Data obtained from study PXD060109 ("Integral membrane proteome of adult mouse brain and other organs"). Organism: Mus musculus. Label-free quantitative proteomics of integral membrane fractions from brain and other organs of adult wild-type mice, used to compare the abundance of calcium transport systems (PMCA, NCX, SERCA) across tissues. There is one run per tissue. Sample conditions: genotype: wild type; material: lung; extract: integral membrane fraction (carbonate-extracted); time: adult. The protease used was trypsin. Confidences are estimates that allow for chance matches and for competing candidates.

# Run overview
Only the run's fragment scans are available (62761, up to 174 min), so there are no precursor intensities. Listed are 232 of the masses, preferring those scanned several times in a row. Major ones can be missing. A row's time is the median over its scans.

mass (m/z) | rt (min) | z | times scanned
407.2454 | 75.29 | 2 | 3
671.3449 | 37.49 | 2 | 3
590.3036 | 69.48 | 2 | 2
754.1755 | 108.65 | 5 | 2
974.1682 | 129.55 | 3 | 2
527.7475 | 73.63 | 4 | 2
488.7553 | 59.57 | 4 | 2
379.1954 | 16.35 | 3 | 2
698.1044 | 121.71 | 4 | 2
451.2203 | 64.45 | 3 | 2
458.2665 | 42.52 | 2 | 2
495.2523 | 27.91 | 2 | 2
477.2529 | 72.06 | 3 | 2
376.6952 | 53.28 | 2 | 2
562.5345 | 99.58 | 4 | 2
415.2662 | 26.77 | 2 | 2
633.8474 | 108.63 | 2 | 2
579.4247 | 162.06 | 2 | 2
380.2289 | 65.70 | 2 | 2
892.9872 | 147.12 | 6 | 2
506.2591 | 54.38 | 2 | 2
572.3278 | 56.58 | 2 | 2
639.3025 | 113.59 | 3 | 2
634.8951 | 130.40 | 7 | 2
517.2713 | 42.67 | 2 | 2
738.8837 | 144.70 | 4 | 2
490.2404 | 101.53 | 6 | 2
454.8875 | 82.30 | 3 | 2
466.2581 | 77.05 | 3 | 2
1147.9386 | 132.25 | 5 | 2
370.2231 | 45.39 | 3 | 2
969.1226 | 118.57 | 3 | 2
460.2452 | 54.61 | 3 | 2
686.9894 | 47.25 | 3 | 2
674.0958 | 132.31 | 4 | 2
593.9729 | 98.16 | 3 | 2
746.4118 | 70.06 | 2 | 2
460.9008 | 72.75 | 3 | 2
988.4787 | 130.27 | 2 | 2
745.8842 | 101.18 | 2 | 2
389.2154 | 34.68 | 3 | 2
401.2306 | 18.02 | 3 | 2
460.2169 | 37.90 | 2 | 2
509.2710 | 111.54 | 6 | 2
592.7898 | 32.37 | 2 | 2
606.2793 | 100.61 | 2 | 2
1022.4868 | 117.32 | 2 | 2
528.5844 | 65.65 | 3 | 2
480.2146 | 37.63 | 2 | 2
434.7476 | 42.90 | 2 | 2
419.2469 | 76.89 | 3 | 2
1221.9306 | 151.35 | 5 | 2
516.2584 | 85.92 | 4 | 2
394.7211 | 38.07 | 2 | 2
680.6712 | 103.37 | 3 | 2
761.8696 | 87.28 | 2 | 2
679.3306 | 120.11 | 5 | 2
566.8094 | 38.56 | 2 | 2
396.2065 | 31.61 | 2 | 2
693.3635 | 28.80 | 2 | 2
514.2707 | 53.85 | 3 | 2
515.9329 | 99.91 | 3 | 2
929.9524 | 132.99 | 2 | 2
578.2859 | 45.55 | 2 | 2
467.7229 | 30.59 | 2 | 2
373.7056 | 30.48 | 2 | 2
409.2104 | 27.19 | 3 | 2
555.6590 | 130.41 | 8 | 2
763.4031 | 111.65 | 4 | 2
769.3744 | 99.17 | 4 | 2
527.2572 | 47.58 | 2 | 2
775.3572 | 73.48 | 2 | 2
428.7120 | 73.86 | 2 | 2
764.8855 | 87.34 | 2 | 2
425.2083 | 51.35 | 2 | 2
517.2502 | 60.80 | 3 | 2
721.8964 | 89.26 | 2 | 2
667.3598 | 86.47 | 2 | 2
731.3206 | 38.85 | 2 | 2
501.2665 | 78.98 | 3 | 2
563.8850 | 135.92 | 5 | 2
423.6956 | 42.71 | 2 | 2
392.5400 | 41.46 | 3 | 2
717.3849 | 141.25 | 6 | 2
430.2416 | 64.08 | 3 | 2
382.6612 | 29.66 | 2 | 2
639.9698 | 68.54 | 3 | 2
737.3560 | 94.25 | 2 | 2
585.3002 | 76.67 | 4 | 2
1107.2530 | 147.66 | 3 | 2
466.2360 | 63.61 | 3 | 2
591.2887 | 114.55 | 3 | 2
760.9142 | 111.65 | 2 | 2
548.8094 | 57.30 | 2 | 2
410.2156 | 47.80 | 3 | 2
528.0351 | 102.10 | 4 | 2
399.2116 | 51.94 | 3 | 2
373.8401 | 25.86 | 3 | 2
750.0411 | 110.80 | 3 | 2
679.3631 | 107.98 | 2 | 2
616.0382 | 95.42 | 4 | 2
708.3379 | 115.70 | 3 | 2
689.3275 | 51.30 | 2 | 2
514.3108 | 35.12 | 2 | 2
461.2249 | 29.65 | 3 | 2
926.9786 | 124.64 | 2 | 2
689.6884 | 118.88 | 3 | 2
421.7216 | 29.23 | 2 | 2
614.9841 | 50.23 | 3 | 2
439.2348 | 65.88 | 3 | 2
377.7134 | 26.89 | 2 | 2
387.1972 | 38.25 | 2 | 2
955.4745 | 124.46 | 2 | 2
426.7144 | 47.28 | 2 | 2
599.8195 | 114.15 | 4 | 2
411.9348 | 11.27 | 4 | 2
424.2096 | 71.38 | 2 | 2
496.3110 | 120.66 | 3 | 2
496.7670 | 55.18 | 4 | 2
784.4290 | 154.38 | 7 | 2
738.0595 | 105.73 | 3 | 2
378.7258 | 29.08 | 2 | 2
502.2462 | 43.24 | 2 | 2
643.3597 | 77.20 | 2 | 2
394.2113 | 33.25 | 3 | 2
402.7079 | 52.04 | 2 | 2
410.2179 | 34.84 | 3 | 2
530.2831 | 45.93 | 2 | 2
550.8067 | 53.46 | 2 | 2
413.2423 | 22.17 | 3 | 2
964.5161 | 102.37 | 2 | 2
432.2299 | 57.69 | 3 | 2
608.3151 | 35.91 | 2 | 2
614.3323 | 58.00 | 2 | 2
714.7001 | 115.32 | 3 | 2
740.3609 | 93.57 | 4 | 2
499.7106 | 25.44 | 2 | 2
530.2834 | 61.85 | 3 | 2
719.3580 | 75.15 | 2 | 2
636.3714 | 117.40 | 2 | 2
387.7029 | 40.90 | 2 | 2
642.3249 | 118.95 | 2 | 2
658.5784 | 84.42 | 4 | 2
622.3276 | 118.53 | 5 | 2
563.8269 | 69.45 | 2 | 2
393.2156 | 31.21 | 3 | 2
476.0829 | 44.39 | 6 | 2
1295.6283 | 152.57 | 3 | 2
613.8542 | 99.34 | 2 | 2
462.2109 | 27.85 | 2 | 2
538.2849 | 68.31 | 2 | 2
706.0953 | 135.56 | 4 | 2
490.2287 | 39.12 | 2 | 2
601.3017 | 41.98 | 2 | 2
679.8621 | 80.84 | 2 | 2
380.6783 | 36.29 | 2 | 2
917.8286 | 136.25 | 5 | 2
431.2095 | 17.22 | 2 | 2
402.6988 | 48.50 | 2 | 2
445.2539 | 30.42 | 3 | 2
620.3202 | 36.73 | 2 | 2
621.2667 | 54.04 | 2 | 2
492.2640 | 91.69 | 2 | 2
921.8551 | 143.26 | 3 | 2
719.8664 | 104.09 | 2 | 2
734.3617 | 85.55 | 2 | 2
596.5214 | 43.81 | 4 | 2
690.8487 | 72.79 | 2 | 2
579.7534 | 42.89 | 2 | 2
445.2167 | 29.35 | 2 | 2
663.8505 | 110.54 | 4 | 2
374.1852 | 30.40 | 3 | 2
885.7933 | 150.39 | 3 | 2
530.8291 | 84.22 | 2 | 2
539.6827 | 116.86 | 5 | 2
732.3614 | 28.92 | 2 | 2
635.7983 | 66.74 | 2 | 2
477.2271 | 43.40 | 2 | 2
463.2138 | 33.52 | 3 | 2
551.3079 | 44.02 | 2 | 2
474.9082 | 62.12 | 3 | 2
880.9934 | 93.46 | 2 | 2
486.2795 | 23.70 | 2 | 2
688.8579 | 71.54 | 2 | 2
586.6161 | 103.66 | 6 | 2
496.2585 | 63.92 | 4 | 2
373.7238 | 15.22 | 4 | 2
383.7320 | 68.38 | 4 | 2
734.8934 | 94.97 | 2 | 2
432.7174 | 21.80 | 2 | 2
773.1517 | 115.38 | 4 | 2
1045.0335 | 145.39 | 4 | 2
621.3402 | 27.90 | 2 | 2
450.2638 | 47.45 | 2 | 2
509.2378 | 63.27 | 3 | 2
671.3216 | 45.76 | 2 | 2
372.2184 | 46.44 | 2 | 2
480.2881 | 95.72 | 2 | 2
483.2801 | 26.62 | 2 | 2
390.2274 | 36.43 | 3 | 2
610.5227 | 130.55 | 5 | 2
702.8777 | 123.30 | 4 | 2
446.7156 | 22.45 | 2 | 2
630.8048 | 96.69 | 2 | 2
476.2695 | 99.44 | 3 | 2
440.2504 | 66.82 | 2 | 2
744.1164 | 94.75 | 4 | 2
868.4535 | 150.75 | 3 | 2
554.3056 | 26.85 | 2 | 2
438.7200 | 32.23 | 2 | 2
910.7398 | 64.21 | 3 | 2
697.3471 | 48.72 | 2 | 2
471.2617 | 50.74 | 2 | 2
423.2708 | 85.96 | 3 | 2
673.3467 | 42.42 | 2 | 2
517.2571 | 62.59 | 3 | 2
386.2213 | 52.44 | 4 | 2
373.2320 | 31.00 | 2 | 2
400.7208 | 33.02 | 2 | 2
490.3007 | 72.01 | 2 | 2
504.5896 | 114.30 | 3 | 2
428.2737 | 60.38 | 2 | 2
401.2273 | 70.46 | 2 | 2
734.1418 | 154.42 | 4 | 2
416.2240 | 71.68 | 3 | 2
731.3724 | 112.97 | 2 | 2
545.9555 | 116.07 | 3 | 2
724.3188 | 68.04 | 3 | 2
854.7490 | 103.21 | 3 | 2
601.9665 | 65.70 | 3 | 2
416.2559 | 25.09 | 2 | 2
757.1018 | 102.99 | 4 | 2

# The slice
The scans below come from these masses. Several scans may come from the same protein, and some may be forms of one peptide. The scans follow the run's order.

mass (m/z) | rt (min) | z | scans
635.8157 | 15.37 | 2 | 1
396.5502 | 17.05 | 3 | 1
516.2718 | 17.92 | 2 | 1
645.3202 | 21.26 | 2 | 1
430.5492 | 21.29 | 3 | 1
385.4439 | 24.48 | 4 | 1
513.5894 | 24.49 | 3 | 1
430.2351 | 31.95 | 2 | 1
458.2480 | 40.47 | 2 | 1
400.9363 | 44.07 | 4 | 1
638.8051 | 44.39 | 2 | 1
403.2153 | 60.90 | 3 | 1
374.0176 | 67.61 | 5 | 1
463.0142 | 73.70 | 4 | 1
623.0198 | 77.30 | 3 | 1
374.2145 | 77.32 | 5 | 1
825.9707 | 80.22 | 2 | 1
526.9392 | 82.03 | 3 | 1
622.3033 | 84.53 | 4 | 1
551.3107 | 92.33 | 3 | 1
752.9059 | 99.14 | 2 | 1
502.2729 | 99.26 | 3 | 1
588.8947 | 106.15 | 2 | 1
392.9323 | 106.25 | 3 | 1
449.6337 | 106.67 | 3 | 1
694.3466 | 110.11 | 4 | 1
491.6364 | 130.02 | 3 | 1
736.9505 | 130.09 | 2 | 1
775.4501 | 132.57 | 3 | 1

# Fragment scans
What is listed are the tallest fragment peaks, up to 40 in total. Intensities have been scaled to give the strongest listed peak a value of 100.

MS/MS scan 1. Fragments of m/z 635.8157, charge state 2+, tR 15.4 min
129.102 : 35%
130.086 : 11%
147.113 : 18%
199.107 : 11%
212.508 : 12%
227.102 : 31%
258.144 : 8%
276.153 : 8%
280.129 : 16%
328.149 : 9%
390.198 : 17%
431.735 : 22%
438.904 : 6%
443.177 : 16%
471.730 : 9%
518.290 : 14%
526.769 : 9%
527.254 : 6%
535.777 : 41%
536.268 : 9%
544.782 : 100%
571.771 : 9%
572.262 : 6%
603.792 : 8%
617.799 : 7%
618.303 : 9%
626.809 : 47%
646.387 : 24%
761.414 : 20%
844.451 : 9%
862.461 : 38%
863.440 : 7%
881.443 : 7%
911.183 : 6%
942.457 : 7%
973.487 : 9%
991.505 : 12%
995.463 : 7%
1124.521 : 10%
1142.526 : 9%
Peaks accounted for:
147.113	y1 +K
276.153	y2 +E
390.198	y3 +N
518.290	y4 +K
646.387	y5 +K
761.414	y6 +D
862.461	y7 +T
431.735	y7++
991.505	y8 +E
544.782	y9++ +P
280.129	b3 +[Gln->pyro-Glu]-QAP
881.443	b8
1124.521	b10 +NE
129.102	y1-H2O
130.086	y1-NH3
258.144	y2-H2O
844.451	y7-H2O
973.487	y8-H2O
535.777	y9-H2O++
536.268	y9-NH3++
626.809	p-H2O++
199.107	int(PE-CO)
227.102	int(PE)
328.149	int(PET)
443.177	int(PETD)
Likeliest peptide: [Gln->pyro-Glu]-QAPETDKKNEK [high, 99%]
From: Protein LYRIC (Mtdh, Q80WJ7)

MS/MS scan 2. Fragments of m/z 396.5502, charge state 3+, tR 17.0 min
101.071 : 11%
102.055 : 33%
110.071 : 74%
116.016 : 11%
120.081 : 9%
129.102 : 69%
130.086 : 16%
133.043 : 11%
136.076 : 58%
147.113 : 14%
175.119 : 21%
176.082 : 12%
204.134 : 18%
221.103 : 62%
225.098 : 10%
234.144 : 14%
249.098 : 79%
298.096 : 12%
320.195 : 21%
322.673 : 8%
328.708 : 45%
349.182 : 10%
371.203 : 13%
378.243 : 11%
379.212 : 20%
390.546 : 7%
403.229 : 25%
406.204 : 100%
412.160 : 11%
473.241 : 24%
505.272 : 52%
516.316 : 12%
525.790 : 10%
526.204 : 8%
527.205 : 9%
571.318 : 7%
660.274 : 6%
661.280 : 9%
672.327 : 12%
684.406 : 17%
Peaks accounted for:
147.113	y1 +K
204.134	y2 +G
403.229	y4 +AQ
516.316	y5 +L
672.327	b5
129.102	y1-H2O
130.086	y1-NH3
390.546	p-H2O+++
101.071	immonium Q
102.055	immonium E
Likeliest peptide: RKEEELAQGK [fairly high, 90%]
From: a variant or close relative of Periplakin (Ppl, Q9R269)
Probable co-eluting peptide: KKQEGIVGSSR (3+), giving y1 175.119, y3 349.182, y4 406.204, y5 505.272, b5 571.318, b6 684.406

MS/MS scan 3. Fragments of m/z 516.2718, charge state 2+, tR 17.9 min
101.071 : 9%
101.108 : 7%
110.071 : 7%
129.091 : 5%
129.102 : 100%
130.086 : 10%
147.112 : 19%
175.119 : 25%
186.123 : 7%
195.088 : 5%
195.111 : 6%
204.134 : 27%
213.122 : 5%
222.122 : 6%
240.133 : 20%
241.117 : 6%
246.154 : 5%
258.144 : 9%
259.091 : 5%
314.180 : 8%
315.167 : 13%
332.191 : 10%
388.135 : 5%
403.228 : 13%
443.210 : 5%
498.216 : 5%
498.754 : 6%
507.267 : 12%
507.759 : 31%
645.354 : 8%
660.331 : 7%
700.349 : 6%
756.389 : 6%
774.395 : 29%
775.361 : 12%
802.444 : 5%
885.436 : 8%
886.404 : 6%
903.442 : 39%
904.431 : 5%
Relative to scan 2, the neutral mass is about 156.10 Da lighter. Shared peaks include scan 2's y1, y2 and y4.
Peaks accounted for:
147.112	y1 +K
204.134	y2 +G
332.191	y3 +Q
403.228	y4 +A
645.354	y6 +EL
774.395	y7 +E
903.442	y8 +E
258.144	b2 +KE
700.349	b6
885.436	b8 +QG
129.102	y1-H2O
130.086	y1-NH3
186.123	y2-H2O
314.180	y6-H2O++
756.389	y7-H2O
886.404	y8-NH3
240.133	b2-H2O
241.117	b2-NH3
498.216	b4-H2O
101.108	a1
507.267	p-H2O++
507.759	p-NH3++
259.091	int(EE)
388.135	int(EEE)
443.210	int(EELA)
101.071	immonium Q
Likeliest peptide: KEEELAQGK [high, 99%]
From: a variant or close relative of Periplakin (Ppl, Q9R269)

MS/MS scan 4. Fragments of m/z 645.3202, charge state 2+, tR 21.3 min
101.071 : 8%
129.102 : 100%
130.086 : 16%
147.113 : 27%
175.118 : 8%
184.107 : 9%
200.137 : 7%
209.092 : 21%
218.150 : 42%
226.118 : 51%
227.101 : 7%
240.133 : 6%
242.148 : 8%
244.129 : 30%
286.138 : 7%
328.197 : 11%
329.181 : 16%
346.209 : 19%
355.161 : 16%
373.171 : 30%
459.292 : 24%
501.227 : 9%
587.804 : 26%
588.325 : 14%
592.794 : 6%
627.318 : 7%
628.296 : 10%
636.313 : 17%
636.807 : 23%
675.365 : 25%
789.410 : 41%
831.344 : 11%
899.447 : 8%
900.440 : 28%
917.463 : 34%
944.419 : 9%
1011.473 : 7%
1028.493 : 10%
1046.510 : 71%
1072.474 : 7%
Peaks accounted for:
147.113	y1 +K
218.150	y2 +A
346.209	y3 +Q
459.292	y4 +L
588.325	y5 +E
675.365	y6 +S
789.410	y7 +N
917.463	y8 +Q
1046.510	y9 +E
587.804	y10++ +K
244.129	b2 +DK
373.171	b3 +E
501.227	b4 +Q
831.344	b7 +NSE
944.419	b8 +L
1072.474	b9 +Q
129.102	y1-H2O
130.086	y1-NH3
200.137	y2-H2O
328.197	y3-H2O
329.181	y3-NH3
899.447	y8-H2O
900.440	y8-NH3
1028.493	y9-H2O
226.118	b2-H2O
227.101	b2-NH3
355.161	b3-H2O
636.313	p-H2O++
636.807	p-NH3++
242.148	int(LQ)
101.071	immonium Q
Likeliest peptide: DKEQNSELQAK [high, 99%]
From: Periplakin (Ppl, Q9R269)

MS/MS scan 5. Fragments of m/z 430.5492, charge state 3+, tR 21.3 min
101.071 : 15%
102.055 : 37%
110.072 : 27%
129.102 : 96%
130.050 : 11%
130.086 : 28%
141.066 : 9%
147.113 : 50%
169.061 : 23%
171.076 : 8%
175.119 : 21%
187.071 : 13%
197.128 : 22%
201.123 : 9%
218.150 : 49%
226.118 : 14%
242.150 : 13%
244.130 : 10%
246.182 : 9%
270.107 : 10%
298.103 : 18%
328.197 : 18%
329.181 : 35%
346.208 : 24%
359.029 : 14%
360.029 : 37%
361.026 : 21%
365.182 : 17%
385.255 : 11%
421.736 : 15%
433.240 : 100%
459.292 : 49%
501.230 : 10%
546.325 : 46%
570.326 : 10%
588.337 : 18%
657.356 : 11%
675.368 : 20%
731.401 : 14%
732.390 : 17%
The same neutral mass as scan 4, in a different charge state and at about the same time. Shared peaks include scan 4's b2, b4, y1, y2, y3, y4, y5 and y6.
Peaks accounted for:
147.113	y1 +K
218.150	y2 +A
346.208	y3 +Q
459.292	y4 +L
588.337	y5 +E
675.368	y6 +S
244.130	b2 +DK
501.230	b4 +EQ
129.102	y1-H2O
130.086	y1-NH3
201.123	y2-NH3
328.197	y3-H2O
329.181	y3-NH3
570.326	y5-H2O
657.356	y6-H2O
226.118	b2-H2O
101.071	immonium Q
102.055	immonium E
Likeliest peptide: DKEQNSELQAK [high, 99%]
From: Periplakin (Ppl, Q9R269)

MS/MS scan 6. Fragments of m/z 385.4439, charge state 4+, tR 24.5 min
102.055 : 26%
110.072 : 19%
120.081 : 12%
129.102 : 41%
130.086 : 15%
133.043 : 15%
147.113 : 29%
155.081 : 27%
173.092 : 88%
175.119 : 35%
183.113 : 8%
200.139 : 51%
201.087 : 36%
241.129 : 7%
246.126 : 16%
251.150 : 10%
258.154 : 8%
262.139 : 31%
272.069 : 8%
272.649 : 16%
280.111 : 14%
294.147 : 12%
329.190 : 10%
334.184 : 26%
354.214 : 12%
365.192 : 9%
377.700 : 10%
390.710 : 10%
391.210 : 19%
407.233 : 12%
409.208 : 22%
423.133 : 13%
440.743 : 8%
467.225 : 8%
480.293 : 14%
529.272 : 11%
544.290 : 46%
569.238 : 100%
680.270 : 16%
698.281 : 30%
Peaks accounted for:
175.119	y1 +R
467.225	y3 +YE
258.154	b2 +TR
241.129	b2-NH3
102.055	immonium E
Likeliest peptide: TRVEDTNQKYER [fairly high, 90%]
From: Periplakin (Ppl, Q9R269)

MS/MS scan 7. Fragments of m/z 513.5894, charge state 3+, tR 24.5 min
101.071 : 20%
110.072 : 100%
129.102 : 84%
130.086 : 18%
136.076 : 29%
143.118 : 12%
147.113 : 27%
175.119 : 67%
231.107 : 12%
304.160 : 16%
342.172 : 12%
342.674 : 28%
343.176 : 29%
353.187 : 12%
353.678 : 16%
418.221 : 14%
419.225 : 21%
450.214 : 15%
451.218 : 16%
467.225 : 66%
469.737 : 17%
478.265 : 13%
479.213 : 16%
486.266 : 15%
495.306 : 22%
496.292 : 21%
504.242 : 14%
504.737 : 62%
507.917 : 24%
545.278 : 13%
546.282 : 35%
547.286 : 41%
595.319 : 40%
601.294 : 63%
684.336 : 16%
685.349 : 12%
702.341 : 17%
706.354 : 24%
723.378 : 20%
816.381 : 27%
Peaks accounted for:
175.119	y1 +R
304.160	y2 +E
467.225	y3 +Y
595.319	y4 +K
723.378	y5 +Q
469.737	y7++ +TN
486.266	b4
601.294	b5 +D
702.341	b6 +T
816.381	b7 +N
706.354	y5-NH3
353.187	y5-H2O++
353.678	y5-NH3++
684.336	b6-H2O
507.917	p-NH3+++
101.071	immonium Q
136.076	immonium Y
Likeliest peptide: TRVEDTNQKYER [high, 99%]
From: Periplakin (Ppl, Q9R269)

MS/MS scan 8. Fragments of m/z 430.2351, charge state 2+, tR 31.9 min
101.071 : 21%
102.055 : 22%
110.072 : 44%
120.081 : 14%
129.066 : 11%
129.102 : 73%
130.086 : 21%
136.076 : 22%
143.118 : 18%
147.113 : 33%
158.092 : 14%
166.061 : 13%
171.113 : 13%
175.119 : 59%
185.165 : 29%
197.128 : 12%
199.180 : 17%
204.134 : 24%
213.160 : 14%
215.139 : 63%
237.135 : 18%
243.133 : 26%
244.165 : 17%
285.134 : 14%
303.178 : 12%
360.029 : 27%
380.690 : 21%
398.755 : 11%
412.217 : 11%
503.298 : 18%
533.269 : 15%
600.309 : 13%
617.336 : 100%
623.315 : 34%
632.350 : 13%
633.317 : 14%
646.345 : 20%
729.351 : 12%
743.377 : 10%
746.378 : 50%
Peaks accounted for:
175.119	y1 +R
303.178	y2 +Q
503.298	y4 +SL
617.336	y5 +N
746.378	y6 +E
243.133	b2 +LE
158.092	y1-NH3
600.309	y5-NH3
729.351	y6-NH3
215.139	a2
101.071	immonium Q
102.055	immonium E
Likeliest peptide: LENSLQR [high, 98%]
From: Periplakin (Ppl, Q9R269)

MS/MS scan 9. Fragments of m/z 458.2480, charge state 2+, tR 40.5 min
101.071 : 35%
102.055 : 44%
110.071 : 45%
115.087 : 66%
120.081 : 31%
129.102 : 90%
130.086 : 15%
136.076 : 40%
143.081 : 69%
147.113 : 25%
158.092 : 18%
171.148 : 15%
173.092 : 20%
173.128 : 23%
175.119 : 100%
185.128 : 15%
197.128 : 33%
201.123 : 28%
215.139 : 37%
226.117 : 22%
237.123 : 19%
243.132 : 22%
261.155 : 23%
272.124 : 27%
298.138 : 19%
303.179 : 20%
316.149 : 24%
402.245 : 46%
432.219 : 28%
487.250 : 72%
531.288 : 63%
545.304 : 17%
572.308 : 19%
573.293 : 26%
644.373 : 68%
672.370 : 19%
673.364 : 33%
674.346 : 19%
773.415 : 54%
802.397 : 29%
Peaks accounted for:
175.119	y1 +R
303.179	y2 +Q
402.245	y3 +V
531.288	y4 +E
644.373	y5 +L
773.415	y6 +E
143.081	b2 +AA
272.124	b3 +E
158.092	y1-NH3
115.087	a2
101.071	immonium Q
102.055	immonium E
Likeliest peptide: AAELEVQR [high, 99%]
From: Periplakin (Ppl, Q9R269)

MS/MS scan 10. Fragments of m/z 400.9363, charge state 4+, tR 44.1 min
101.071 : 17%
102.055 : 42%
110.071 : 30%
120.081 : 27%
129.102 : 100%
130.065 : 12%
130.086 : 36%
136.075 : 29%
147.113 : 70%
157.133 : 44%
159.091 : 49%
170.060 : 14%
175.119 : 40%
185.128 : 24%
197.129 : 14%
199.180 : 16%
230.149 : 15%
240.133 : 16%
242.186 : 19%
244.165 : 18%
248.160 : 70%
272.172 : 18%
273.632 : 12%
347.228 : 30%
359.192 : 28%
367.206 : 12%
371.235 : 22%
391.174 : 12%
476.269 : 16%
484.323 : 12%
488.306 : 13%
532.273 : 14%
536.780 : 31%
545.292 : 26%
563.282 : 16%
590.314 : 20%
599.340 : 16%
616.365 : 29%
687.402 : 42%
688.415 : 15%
Peaks accounted for:
147.113	y1 +K
248.160	y2 +T
563.282	y4 +WE
391.174	b7++
129.102	y1-H2O
130.086	y1-NH3
230.149	y2-H2O
359.192	y3-H2O
273.632	y4-NH3++
102.055	immonium E
110.071	immonium H
159.091	immonium W
Likeliest peptide: HDGKEVDEGAWETK [fairly high, 90%]
From: Protein LYRIC (Mtdh, Q80WJ7)

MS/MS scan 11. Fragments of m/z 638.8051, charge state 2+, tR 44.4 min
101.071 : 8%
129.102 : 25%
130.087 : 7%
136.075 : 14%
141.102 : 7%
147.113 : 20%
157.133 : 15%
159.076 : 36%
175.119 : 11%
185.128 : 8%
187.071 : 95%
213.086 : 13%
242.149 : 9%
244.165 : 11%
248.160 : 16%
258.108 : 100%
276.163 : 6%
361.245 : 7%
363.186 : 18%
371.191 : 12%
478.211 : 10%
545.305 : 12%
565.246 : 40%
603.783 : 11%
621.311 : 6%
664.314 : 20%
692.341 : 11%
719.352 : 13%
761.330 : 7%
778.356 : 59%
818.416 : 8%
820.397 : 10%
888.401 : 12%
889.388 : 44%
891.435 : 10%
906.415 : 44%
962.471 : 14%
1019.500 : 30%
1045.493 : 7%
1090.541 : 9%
Peaks accounted for:
147.113	y1 +K
363.186	y3 +SE
478.211	y4 +D
565.246	y5 +S
664.314	y6 +V
778.356	y7 +N
906.415	y8 +Q
1019.500	y9 +L
1090.541	y10 +A
187.071	b2 +DA
258.108	b3 +A
371.191	b4 +L
129.102	y1-H2O
130.087	y1-NH3
761.330	y7-NH3
888.401	y8-H2O
889.388	y8-NH3
159.076	a2
157.133	int(AL-CO)
185.128	int(AL)
242.149	int(LQ)
101.071	immonium Q
Likeliest peptide: DAALQNVSDSEK [high, 99%]
From: Periplakin (Ppl, Q9R269)
Probable co-eluting peptide: APM[Oxidation]AAQGMVETR (2+), giving y1 175.119, y6 692.341, y7 820.397, y8 891.435, y9 962.471

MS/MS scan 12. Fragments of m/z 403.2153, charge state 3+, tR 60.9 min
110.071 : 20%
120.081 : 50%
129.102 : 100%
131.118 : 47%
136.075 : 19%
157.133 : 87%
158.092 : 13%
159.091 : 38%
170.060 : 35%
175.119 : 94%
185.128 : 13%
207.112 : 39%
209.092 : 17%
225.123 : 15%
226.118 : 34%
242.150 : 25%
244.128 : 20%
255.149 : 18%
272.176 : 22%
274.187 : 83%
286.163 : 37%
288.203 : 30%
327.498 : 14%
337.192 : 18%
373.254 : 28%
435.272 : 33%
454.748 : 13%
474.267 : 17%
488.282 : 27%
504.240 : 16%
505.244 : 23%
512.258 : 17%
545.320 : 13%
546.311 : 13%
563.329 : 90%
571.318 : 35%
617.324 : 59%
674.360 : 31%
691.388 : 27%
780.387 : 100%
Peaks accounted for:
175.119	y1 +R
274.187	y2 +V
373.254	y3 +V
488.282	y4 +D
617.324	y5 +E
780.387	y6 +Y
454.748	y7++ +K
512.258	y8++ +D
185.128	b2 +AL
158.092	y1-NH3
157.133	a2
136.075	immonium Y
Likeliest peptide: ALDKYEDVVR [high, 99%]
From: Periplakin (Ppl, Q9R269)

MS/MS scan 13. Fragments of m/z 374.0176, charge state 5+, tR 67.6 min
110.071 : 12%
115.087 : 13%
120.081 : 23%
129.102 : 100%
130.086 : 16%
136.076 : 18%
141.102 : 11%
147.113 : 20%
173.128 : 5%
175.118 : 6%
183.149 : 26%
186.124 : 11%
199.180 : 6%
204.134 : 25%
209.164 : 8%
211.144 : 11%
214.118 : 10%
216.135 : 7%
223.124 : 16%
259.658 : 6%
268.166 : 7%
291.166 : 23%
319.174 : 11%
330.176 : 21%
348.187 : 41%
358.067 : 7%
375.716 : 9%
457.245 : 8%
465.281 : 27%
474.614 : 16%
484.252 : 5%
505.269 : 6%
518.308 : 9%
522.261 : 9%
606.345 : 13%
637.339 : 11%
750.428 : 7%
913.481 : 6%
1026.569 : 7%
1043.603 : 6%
Peaks accounted for:
147.113	y1 +K
204.134	y2 +G
291.166	y3 +S
348.187	y4 +G
223.124	y5++ +P
216.135	b2 +SK
330.176	b3 +N
637.339	b6 +GIH
319.174	b6++
750.428	b7 +L
375.716	b7++
913.481	b8 +Y
457.245	b8++
1026.569	b9 +L
474.614	b13+++
129.102	y1-H2O
130.086	y1-NH3
186.124	y2-H2O
214.118	y5-H2O++
484.252	y6-H2O
505.269	b9-NH3++
183.149	int(PL-CO)
211.144	int(PL)
268.166	int(PLG)
110.071	immonium H
136.076	immonium Y
Likeliest peptide: SKNGIHLYLKPLGPGSGK [high, 99%]
From: Cytochrome P450 4B1 (Cyp4b1, Q64462)

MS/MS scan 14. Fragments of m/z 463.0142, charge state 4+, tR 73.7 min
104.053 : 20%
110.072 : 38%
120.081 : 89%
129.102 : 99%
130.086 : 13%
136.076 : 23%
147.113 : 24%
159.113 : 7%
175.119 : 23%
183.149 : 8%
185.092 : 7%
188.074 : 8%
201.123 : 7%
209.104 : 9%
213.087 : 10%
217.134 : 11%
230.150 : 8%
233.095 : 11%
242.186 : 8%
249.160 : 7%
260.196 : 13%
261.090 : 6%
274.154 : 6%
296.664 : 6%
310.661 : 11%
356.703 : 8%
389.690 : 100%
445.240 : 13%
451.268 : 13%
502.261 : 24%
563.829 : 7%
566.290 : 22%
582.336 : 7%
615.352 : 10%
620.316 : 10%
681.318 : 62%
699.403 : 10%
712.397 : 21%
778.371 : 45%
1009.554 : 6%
Peaks accounted for:
147.113	y1 +K
445.240	y5
502.261	y6 +G
615.352	y7 +L
712.397	y8 +P
356.703	y8++
620.316	b6
310.661	b6++
1009.554	b9 +LYL
129.102	y1-H2O
130.086	y1-NH3
110.072	immonium H
136.076	immonium Y
Likeliest peptide: SKN[Ammonia-loss]GIHLYLKPLGPGSGK [very low, 35%]
From: Cytochrome P450 4B1 (Cyp4b1, Q64462), if the peptide is right

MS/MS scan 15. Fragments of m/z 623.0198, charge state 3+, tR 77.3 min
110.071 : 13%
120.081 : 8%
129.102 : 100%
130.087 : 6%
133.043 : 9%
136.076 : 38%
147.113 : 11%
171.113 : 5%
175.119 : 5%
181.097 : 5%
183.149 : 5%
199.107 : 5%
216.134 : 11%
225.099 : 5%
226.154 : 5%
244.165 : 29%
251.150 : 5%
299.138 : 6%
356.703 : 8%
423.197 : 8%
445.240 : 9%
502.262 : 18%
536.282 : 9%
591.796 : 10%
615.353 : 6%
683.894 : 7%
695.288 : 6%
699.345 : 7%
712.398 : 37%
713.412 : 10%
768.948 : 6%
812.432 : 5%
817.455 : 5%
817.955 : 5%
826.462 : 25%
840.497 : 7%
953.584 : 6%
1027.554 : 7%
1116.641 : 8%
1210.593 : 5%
Relative to scan 13, the neutral mass is about 0.99 Da heavier. Shared peaks include scan 13's b2 and y1. Moved by the same mass: scan 13's b9 to 1027.554.
Peaks accounted for:
147.113	y1 +K
445.240	y5
502.262	y6 +G
712.398	y8 +PL
356.703	y8++
840.497	y9 +K
953.584	y10 +L
1116.641	y11 +Y
683.894	y13++ +HL
768.948	y15++ +GI
826.462	y16++ +N[Deamidated]
216.134	b2 +SK
1027.554	b9
129.102	y1-H2O
130.087	y1-NH3
817.455	y16-H2O++
817.955	y16-NH3++
199.107	b2-NH3
171.113	int(GI)
226.154	int(KP)
251.150	int(IH)
423.197	int(N[Deamidated]GIH)
110.071	immonium H
136.076	immonium Y
Likeliest peptide: SKN[Deamidated]GIHLYLKPLGPGSGK [high, 98%]
From: Cytochrome P450 4B1 (Cyp4b1, Q64462)

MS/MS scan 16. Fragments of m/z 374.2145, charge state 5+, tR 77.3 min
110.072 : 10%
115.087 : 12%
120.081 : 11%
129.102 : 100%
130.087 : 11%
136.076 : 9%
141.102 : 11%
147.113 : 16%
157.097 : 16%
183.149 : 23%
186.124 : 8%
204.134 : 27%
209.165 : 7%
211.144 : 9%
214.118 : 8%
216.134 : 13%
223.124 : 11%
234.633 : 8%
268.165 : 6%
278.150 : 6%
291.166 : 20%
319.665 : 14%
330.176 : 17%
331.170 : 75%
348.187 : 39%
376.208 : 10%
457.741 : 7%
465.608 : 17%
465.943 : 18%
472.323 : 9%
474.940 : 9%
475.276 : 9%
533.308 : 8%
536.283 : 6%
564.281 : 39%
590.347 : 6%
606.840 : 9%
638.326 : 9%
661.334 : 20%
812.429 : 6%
Against scan 13, this peptide measures about 0.98 Da heavier. Recurring here: that scan's b2, y1, y2, y3, y4 and y5++. Moved by the same mass, divided by the ion's charge: that scan's b6 to 638.326, b6++ to 319.665, b7++ to 376.208, b8++ to 457.741, b13+++ to 474.940.
Peaks accounted for:
147.113	y1 +K
204.134	y2 +G
291.166	y3 +S
348.187	y4 +G
223.124	y5++ +P
216.134	b2 +SK
638.326	b6
319.665	b6++
376.208	b7++ +L
457.741	b8++ +Y
474.940	b13+++
129.102	y1-H2O
130.087	y1-NH3
186.124	y2-H2O
330.176	y4-H2O
214.118	y5-H2O++
268.165	int(PLG)
110.072	immonium H
136.076	immonium Y
475.276	b13+++ M+1
Likeliest peptide: SKN[Deamidated]GIHLYLKPLGPGSGK [fairly high, 85%]
From: Cytochrome P450 4B1 (Cyp4b1, Q64462)

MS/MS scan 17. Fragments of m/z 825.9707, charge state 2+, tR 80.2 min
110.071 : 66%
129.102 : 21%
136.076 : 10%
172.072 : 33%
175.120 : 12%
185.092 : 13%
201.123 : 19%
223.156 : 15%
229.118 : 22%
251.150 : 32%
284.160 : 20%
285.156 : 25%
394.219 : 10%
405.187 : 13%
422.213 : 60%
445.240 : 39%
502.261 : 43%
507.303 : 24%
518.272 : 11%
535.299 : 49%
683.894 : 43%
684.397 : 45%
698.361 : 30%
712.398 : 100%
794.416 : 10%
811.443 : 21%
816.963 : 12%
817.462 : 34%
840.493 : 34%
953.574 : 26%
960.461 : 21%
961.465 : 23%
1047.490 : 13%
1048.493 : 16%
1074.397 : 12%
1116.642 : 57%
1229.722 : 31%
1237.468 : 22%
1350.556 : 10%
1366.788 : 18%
Compared with scan 13, this peptide measures about 215.12 Da lighter. Shifted by that mass: that scan's b6 to 422.213 (b4 here), b7 to 535.299 (b5 here), b8 to 698.361 (b6 here), b9 to 811.443 (b7 here).
Peaks accounted for:
445.240	y5
502.261	y6 +G
712.398	y8 +PL
840.493	y9 +K
953.574	y10 +L
1116.642	y11 +Y
1229.722	y12 +L
1366.788	y13 +H
683.894	y13++
172.072	b2 +NG
285.156	b3 +I
422.213	b4 +H
535.299	b5 +L
698.361	b6 +Y
811.443	b7 +L
129.102	y1-H2O
405.187	b4-NH3
518.272	b5-NH3
794.416	b7-NH3
394.219	a4
507.303	a5
816.963	p-H2O++
817.462	p-NH3++
223.156	int(IH-CO)
251.150	int(IH)
110.071	immonium H
136.076	immonium Y
684.397	y13++ M+1
Likeliest peptide: NGIHLYLKPLGPGSGK [high, 99%]
From: Cytochrome P450 4B1 (Cyp4b1, Q64462)

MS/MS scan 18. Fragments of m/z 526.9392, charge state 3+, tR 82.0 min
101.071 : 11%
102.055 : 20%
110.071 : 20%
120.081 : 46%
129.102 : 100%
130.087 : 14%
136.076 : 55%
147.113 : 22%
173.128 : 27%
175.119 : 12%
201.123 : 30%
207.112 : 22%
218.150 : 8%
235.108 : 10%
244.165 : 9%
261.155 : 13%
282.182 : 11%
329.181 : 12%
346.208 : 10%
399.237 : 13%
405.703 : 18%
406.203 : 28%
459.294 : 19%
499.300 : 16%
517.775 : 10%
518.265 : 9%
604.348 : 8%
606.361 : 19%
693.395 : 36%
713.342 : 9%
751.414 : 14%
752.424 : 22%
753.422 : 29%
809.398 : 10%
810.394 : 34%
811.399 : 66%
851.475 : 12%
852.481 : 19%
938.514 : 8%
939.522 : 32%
Peaks accounted for:
147.113	y1 +K
218.150	y2 +A
346.208	y3 +Q
459.294	y4 +L
606.361	y5 +F
693.395	y6 +S
129.102	y1-H2O
130.087	y1-NH3
201.123	y2-NH3
329.181	y3-NH3
102.055	a1
101.071	immonium Q
120.081	immonium F
Likeliest peptide: EKQEEELSFLQAK [high, 99%]
From: Periplakin (Ppl, Q9R269)

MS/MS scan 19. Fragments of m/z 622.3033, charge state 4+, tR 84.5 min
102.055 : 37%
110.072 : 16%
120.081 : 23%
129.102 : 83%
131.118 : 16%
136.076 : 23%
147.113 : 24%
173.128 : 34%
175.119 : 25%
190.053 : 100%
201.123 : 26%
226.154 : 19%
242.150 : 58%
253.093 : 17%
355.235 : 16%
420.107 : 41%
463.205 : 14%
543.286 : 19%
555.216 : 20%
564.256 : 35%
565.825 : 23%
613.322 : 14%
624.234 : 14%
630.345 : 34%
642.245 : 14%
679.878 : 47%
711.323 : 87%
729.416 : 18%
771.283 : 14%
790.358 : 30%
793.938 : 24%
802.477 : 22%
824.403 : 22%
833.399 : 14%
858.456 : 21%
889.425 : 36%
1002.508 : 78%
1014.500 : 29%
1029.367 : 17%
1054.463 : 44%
Peaks accounted for:
147.113	y1 +K
565.825	y10++
630.345	y11++ +E
679.878	y12++ +V
729.416	y13++ +V
793.938	y14++ +E
858.456	y15++ +E
253.093	b2 +DH
555.216	b5 +SSQ
642.245	b6 +S
771.283	b7 +E
1029.367	b9 +EE
129.102	y1-H2O
624.234	b6-H2O
102.055	immonium E
110.072	immonium H
Likeliest peptide: DHSSQSEEEVVEGEKEVEALKK [fairly high, 90%]
From: BCL2/adenovirus E1B 19 kDa protein-interacting protein 3-like (Bnip3l, Q9Z2F7)

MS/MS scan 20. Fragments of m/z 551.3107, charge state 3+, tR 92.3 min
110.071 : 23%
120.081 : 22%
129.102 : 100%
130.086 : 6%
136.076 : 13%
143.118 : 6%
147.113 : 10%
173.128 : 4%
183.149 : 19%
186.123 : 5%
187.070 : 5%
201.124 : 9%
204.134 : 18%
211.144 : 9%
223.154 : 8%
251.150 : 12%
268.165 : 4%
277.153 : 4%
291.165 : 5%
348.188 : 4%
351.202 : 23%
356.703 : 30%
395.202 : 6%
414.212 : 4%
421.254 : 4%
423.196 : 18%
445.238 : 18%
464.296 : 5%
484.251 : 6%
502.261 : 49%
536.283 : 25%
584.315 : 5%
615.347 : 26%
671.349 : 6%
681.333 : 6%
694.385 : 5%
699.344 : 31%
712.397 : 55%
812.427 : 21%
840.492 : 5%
Compared with scan 17, this peptide measures about 0.98 Da heavier. Shared peaks include scan 17's y5, y6, y8 and y9. Moved by the same mass: scan 17's b4 to 423.196, b5 to 536.283, b6 to 699.344, b7 to 812.427.
Peaks accounted for:
147.113	y1 +K
204.134	y2 +G
291.165	y3 +S
348.188	y4 +G
445.238	y5 +P
502.261	y6 +G
615.347	y7 +L
712.397	y8 +P
356.703	y8++
840.492	y9 +K
423.196	b4
536.283	b5 +L
699.344	b6 +Y
812.427	b7 +L
129.102	y1-H2O
130.086	y1-NH3
186.123	y2-H2O
484.251	y6-H2O
694.385	y8-H2O
681.333	b6-H2O
395.202	a4
671.349	a6
183.149	int(PL-CO)
211.144	int(PL)
223.154	int(IH-CO)
251.150	int(IH)
268.165	int(PLG)
277.153	int(LY)
414.212	int(HLY)
421.254	int(GIHL)
110.071	immonium H
136.076	immonium Y
Likeliest peptide: N[Deamidated]GIHLYLKPLGPGSGK [high, 98%]
From: Cytochrome P450 4B1 (Cyp4b1, Q64462)

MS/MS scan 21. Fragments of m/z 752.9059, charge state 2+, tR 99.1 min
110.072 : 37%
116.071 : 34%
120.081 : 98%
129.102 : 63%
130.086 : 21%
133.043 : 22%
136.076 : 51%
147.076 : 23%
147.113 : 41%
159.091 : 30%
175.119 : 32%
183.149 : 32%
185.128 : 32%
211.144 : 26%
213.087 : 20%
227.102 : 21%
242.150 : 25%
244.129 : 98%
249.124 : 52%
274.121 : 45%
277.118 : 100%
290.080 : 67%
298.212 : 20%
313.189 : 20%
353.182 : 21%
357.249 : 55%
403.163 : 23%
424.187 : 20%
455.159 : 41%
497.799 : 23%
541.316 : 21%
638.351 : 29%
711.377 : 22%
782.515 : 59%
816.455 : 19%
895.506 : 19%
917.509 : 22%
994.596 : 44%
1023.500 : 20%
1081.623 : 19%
Peaks accounted for:
147.113	y1 +K
357.249	y3 +PI
782.515	y7
994.596	y9 +PD
497.799	y9++
1081.623	y10 +S
541.316	y10++
277.118	b2 +FE
424.187	b3 +F
129.102	y1-H2O
130.086	y1-NH3
249.124	a2
313.189	int(PSK)
638.351	int(PDPSKI)
120.081	immonium F
Likeliest peptide: FEFSPDPSKIPIK [high, 99%]
From: Cytochrome P450 4B1 (Cyp4b1, Q64462)

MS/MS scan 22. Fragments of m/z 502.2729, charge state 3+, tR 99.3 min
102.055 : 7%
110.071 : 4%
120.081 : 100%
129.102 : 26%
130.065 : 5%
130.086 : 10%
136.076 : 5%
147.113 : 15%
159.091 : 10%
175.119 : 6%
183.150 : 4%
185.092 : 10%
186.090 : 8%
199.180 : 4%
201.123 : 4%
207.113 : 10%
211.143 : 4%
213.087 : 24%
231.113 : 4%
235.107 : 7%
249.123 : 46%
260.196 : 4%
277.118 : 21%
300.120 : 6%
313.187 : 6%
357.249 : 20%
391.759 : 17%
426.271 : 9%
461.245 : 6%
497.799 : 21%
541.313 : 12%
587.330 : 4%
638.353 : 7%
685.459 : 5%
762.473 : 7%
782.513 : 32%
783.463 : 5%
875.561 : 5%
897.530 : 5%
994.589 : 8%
The same neutral mass as scan 21, in a different charge state and at about the same time. Shared peaks include that scan's b2, y1, y3, y7, y9, y9++ and y10++.
Peaks accounted for:
147.113	y1 +K
260.196	y2 +I
357.249	y3 +P
685.459	y6 +SKI
782.513	y7 +P
391.759	y7++
897.530	y8 +D
994.589	y9 +P
497.799	y9++
541.313	y10++ +S
277.118	b2 +FE
129.102	y1-H2O
130.086	y1-NH3
249.123	a2
183.150	int(IP-CO)
185.092	int(SP)
207.113	int(FS-CO)
211.143	int(IP)
213.087	int(PD)
235.107	int(FS)
300.120	int(SPD)
313.187	int(PSK)
426.271	int(PSKI)
638.353	int(PDPSKI)
102.055	immonium E
120.081	immonium F
Likeliest peptide: FEFSPDPSKIPIK [high, 99%]
From: Cytochrome P450 4B1 (Cyp4b1, Q64462)

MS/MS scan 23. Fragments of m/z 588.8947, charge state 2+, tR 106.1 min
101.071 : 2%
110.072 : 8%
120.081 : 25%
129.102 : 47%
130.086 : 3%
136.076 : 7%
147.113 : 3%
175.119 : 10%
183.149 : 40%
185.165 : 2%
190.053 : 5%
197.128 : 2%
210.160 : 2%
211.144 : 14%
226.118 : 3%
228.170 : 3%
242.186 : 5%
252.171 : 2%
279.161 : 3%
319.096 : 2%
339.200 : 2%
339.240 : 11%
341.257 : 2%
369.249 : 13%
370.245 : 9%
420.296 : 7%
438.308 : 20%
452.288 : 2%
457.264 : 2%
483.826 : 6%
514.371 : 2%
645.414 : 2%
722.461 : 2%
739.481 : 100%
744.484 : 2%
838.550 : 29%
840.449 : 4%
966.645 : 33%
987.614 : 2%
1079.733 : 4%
Peaks accounted for:
175.119	y1 +R
514.371	y4 +LIL
739.481	y6 +PQ
370.245	y6++
838.550	y7 +V
966.645	y8 +K
483.826	y8++
1079.733	y9 +I
211.144	b2 +PI
339.240	b3 +K
438.308	b4 +V
722.461	y6-NH3
420.296	b4-H2O
645.414	b6-H2O
183.149	a2
197.128	int(VP)
226.118	int(PQ)
228.170	int(KV)
242.186	int(IK)
339.200	int(PQL)
341.257	int(IKV)
452.288	int(PQLI)
101.071	immonium Q
Likeliest peptide: PIKVPQLILR [high, 99%]
From: Cytochrome P450 4B1 (Cyp4b1, Q64462)

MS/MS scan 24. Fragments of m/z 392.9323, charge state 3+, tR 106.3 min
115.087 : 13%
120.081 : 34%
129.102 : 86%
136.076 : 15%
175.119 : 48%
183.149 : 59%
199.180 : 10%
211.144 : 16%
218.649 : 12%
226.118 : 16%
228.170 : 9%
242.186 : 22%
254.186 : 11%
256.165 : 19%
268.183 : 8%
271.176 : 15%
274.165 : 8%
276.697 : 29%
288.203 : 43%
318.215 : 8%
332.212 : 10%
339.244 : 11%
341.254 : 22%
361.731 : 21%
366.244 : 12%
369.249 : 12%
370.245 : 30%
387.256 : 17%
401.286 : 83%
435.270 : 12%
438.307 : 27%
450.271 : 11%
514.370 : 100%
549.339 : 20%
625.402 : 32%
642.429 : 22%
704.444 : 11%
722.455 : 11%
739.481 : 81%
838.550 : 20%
Same neutral mass as scan 23, at another charge and at about the same time. Recurring here: that scan's b2, b4, y1, y4, y6, y6++ and y7.
Peaks accounted for:
175.119	y1 +R
288.203	y2 +L
401.286	y3 +I
514.370	y4 +L
642.429	y5 +Q
739.481	y6 +P
370.245	y6++
838.550	y7 +V
211.144	b2 +PI
438.307	b4 +KV
268.183	b5++ +P
332.212	b6++ +Q
271.176	y2-NH3
625.402	y5-NH3
722.455	y6-NH3
361.731	y6-NH3++
183.149	a2
387.256	p-NH3+++
226.118	int(PQ)
228.170	int(KV)
242.186	int(IK)
341.254	int(IKV)
Likeliest peptide: PIKVPQLILR [high, 99%]
From: Cytochrome P450 4B1 (Cyp4b1, Q64462)

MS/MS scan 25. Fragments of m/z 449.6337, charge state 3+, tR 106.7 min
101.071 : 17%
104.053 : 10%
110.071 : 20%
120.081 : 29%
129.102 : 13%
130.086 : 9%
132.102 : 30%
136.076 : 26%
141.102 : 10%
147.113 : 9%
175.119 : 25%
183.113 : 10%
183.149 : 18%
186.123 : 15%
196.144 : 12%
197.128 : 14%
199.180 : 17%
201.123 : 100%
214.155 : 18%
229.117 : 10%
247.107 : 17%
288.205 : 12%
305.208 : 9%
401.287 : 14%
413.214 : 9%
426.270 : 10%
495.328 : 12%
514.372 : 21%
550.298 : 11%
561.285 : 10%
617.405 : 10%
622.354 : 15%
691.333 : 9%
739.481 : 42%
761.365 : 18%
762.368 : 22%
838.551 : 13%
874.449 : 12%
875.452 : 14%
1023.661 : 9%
Compared with scan 24, the neutral mass is about 170.10 Da heavier. The peaks in common include that scan's y1, y2, y3, y4, y6 and y7.
Peaks accounted for:
175.119	y1 +R
288.205	y2 +L
401.287	y3 +I
514.372	y4 +L
739.481	y6 +PQ
838.551	y7 +V
1023.661	y8 +K[Carbamidomethyl]
617.405	y10++ +PI
183.149	a2
495.328	int(PIK[Carbamidomethyl]V)
101.071	immonium Q
Likeliest peptide: IPIK[Carbamidomethyl]VPQLILR [fairly high, 85%]
From: Cytochrome P450 4B1 (Cyp4b1, Q64462)

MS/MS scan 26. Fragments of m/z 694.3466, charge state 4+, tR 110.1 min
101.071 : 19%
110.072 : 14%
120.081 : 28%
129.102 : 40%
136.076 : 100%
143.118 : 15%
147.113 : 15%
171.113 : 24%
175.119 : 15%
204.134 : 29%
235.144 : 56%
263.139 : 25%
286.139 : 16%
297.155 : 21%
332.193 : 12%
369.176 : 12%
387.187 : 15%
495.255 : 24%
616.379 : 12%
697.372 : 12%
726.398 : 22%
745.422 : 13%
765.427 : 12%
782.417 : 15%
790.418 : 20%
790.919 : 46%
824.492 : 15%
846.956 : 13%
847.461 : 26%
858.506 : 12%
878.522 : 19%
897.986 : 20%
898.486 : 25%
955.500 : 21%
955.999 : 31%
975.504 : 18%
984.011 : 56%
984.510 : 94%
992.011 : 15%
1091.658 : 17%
Peaks accounted for:
175.119	y1 +R
616.379	y5
745.422	y6 +E
858.506	y7 +L
697.372	y11++
782.417	y13++ +AV
992.011	y16++ +YQQ
263.139	b2 +VY
235.144	a2
101.071	immonium Q
136.076	immonium Y
Likeliest peptide: VYADSQQYQQAVKDYELEAEKLR [fairly high, 90%]
From: Periplakin (Ppl, Q9R269)

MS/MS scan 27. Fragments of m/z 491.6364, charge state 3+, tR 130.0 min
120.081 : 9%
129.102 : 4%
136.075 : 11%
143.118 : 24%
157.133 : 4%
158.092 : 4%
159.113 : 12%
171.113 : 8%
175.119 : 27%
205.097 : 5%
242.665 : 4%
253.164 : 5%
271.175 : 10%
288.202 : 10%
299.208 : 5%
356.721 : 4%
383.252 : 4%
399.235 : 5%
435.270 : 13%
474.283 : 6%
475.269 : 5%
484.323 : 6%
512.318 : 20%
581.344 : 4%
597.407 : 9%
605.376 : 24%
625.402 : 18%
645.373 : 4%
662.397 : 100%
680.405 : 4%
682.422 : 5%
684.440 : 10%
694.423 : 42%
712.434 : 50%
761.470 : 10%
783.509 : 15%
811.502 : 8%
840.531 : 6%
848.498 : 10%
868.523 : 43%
Peaks accounted for:
175.119	y1 +R
288.202	y2 +L
435.270	y3 +F
605.376	y5 +LG
662.397	y6 +G
761.470	y7 +V
848.498	y8 +S
680.405	y12++
399.235	b3 +LRE
512.318	b4 +L
625.402	b5 +L
712.434	b6 +S
356.721	b6++
811.502	b7 +V
868.523	b8 +G
158.092	y1-NH3
271.175	y2-NH3
474.283	y4-H2O
475.269	y4-NH3
645.373	y6-NH3
253.164	b2-NH3
694.423	b6-H2O
484.323	a4
597.407	a5
684.440	a6
783.509	a7
840.531	a8
143.118	int(GL-CO)
171.113	int(GL)
205.097	int(GF)
120.081	immonium F
Likeliest peptide: LRELLSVGLGFLR [high, 99%]
From: Protein LYRIC (Mtdh, Q80WJ7)

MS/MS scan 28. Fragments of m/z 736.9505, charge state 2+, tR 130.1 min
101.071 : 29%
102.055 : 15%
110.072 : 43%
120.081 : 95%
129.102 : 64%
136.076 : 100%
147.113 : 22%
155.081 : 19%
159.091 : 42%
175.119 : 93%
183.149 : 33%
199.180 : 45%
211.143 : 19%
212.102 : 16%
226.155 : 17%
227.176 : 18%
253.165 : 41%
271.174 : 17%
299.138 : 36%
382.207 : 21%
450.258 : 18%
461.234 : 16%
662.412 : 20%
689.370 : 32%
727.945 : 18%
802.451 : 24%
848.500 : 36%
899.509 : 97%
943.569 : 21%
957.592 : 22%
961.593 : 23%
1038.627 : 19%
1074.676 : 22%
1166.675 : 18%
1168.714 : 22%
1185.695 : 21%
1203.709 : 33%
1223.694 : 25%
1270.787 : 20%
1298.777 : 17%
Peaks accounted for:
175.119	y1 +R
848.500	y8
961.593	y9 +L
1074.676	y10 +L
1203.709	y11 +E
1038.627	b10
1185.695	b11 +F
1298.777	b12 +L
271.174	y2-NH3
943.569	y9-H2O
253.165	b2-NH3
382.207	b3-NH3
1270.787	a12
727.945	p-H2O++
102.055	immonium E
120.081	immonium F
Likeliest peptide: LRELLSVGLGFLR [high, 99%]
From: Protein LYRIC (Mtdh, Q80WJ7)

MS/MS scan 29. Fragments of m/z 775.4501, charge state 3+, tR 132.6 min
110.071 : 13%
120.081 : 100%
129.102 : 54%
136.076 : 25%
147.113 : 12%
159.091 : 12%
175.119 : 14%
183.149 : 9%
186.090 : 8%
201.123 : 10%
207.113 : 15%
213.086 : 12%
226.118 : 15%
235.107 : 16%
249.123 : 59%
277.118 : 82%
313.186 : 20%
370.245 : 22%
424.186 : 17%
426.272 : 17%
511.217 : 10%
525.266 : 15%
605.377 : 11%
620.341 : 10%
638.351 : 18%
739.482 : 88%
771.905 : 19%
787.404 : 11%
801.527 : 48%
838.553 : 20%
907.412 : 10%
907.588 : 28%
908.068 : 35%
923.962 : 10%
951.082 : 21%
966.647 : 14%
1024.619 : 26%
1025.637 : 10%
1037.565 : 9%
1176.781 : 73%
Relative to scan 21, this peptide measures about 819.53 Da heavier. Recurring here: scan 21's b2 and b3. Shifted by that mass, divided by the ion's charge: that scan's y1 to 966.647 (y8 here), y3 to 1176.781 (y10 here), y10++ to 951.082 (y17++ here).
Peaks accounted for:
175.119	y1 +R
739.482	y6
370.245	y6++
838.553	y7 +V
966.647	y8 +K
1176.781	y10 +PI
801.527	y14++
951.082	y17++ +SPD
1024.619	y18++ +F
277.118	b2 +FE
424.186	b3 +F
511.217	b4 +S
249.123	a2
207.113	int(FS-CO)
213.086	int(PD)
226.118	int(PQ)
235.107	int(FS)
313.186	int(PSK)
426.272	int(PSKI)
525.266	int(PDPSK)
638.351	int(PDPSKI)
120.081	immonium F
Likeliest peptide: FEFSPDPSKIPIKVPQLILR [fairly high, 90%]
From: Cytochrome P450 4B1 (Cyp4b1, Q64462)

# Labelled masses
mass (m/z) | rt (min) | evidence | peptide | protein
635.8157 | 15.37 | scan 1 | [Gln->pyro-Glu]-QAPETDKKNEK | Mtdh
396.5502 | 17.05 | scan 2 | RKEEELAQGK | a variant or close relative of Ppl
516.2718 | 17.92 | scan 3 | KEEELAQGK | a variant or close relative of Ppl
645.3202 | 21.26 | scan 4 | DKEQNSELQAK | Ppl
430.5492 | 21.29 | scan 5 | DKEQNSELQAK | Ppl
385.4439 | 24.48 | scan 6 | TRVEDTNQKYER | Ppl
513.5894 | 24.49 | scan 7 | TRVEDTNQKYER | Ppl
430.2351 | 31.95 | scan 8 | LENSLQR | Ppl
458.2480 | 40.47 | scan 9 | AAELEVQR | Ppl
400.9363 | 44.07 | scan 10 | HDGKEVDEGAWETK | Mtdh
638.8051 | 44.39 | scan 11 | DAALQNVSDSEK | Ppl
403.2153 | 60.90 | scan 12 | ALDKYEDVVR | Ppl
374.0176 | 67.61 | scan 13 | SKNGIHLYLKPLGPGSGK | Cyp4b1
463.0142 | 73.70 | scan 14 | SKN[Ammonia-loss]GIHLYLKPLGPGSGK (only a guess) | Cyp4b1, if the peptide is right
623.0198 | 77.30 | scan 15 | SKN[Deamidated]GIHLYLKPLGPGSGK | Cyp4b1
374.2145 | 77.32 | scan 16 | SKN[Deamidated]GIHLYLKPLGPGSGK | Cyp4b1
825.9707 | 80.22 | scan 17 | NGIHLYLKPLGPGSGK | Cyp4b1
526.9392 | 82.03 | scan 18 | EKQEEELSFLQAK | Ppl
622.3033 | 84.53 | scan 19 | DHSSQSEEEVVEGEKEVEALKK | Bnip3l
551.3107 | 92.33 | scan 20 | N[Deamidated]GIHLYLKPLGPGSGK | Cyp4b1
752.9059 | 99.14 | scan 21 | FEFSPDPSKIPIK | Cyp4b1
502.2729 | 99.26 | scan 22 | FEFSPDPSKIPIK | Cyp4b1
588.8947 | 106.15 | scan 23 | PIKVPQLILR | Cyp4b1
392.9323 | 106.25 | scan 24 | PIKVPQLILR | Cyp4b1
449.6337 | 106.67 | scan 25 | IPIK[Carbamidomethyl]VPQLILR | Cyp4b1
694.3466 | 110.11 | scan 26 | VYADSQQYQQAVKDYELEAEKLR | Ppl
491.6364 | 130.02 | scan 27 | LRELLSVGLGFLR | Mtdh
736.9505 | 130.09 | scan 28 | LRELLSVGLGFLR | Mtdh
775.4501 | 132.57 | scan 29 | FEFSPDPSKIPIKVPQLILR | Cyp4b1

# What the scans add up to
- Scans 1, 10, 27 and 28: 3 peptides of Protein LYRIC (Mtdh, Q80WJ7). These scans cover residues 21-33, 150-160 and 181-194 of its 579 residues.
- Scans 2, 3, 4, 5, 6, 7, 8, 9, 11, 12, 18 and 26: 10 peptides of Periplakin (Ppl, Q9R269) or of its close relatives.
- Scans 13, 15, 16, 17, 20, 21, 22, 23, 24, 25 and 29: 6 peptides of Cytochrome P450 4B1 (Cyp4b1, Q64462). These scans cover residues 474-511 of its 511 residues. Scan 14 may belong here too.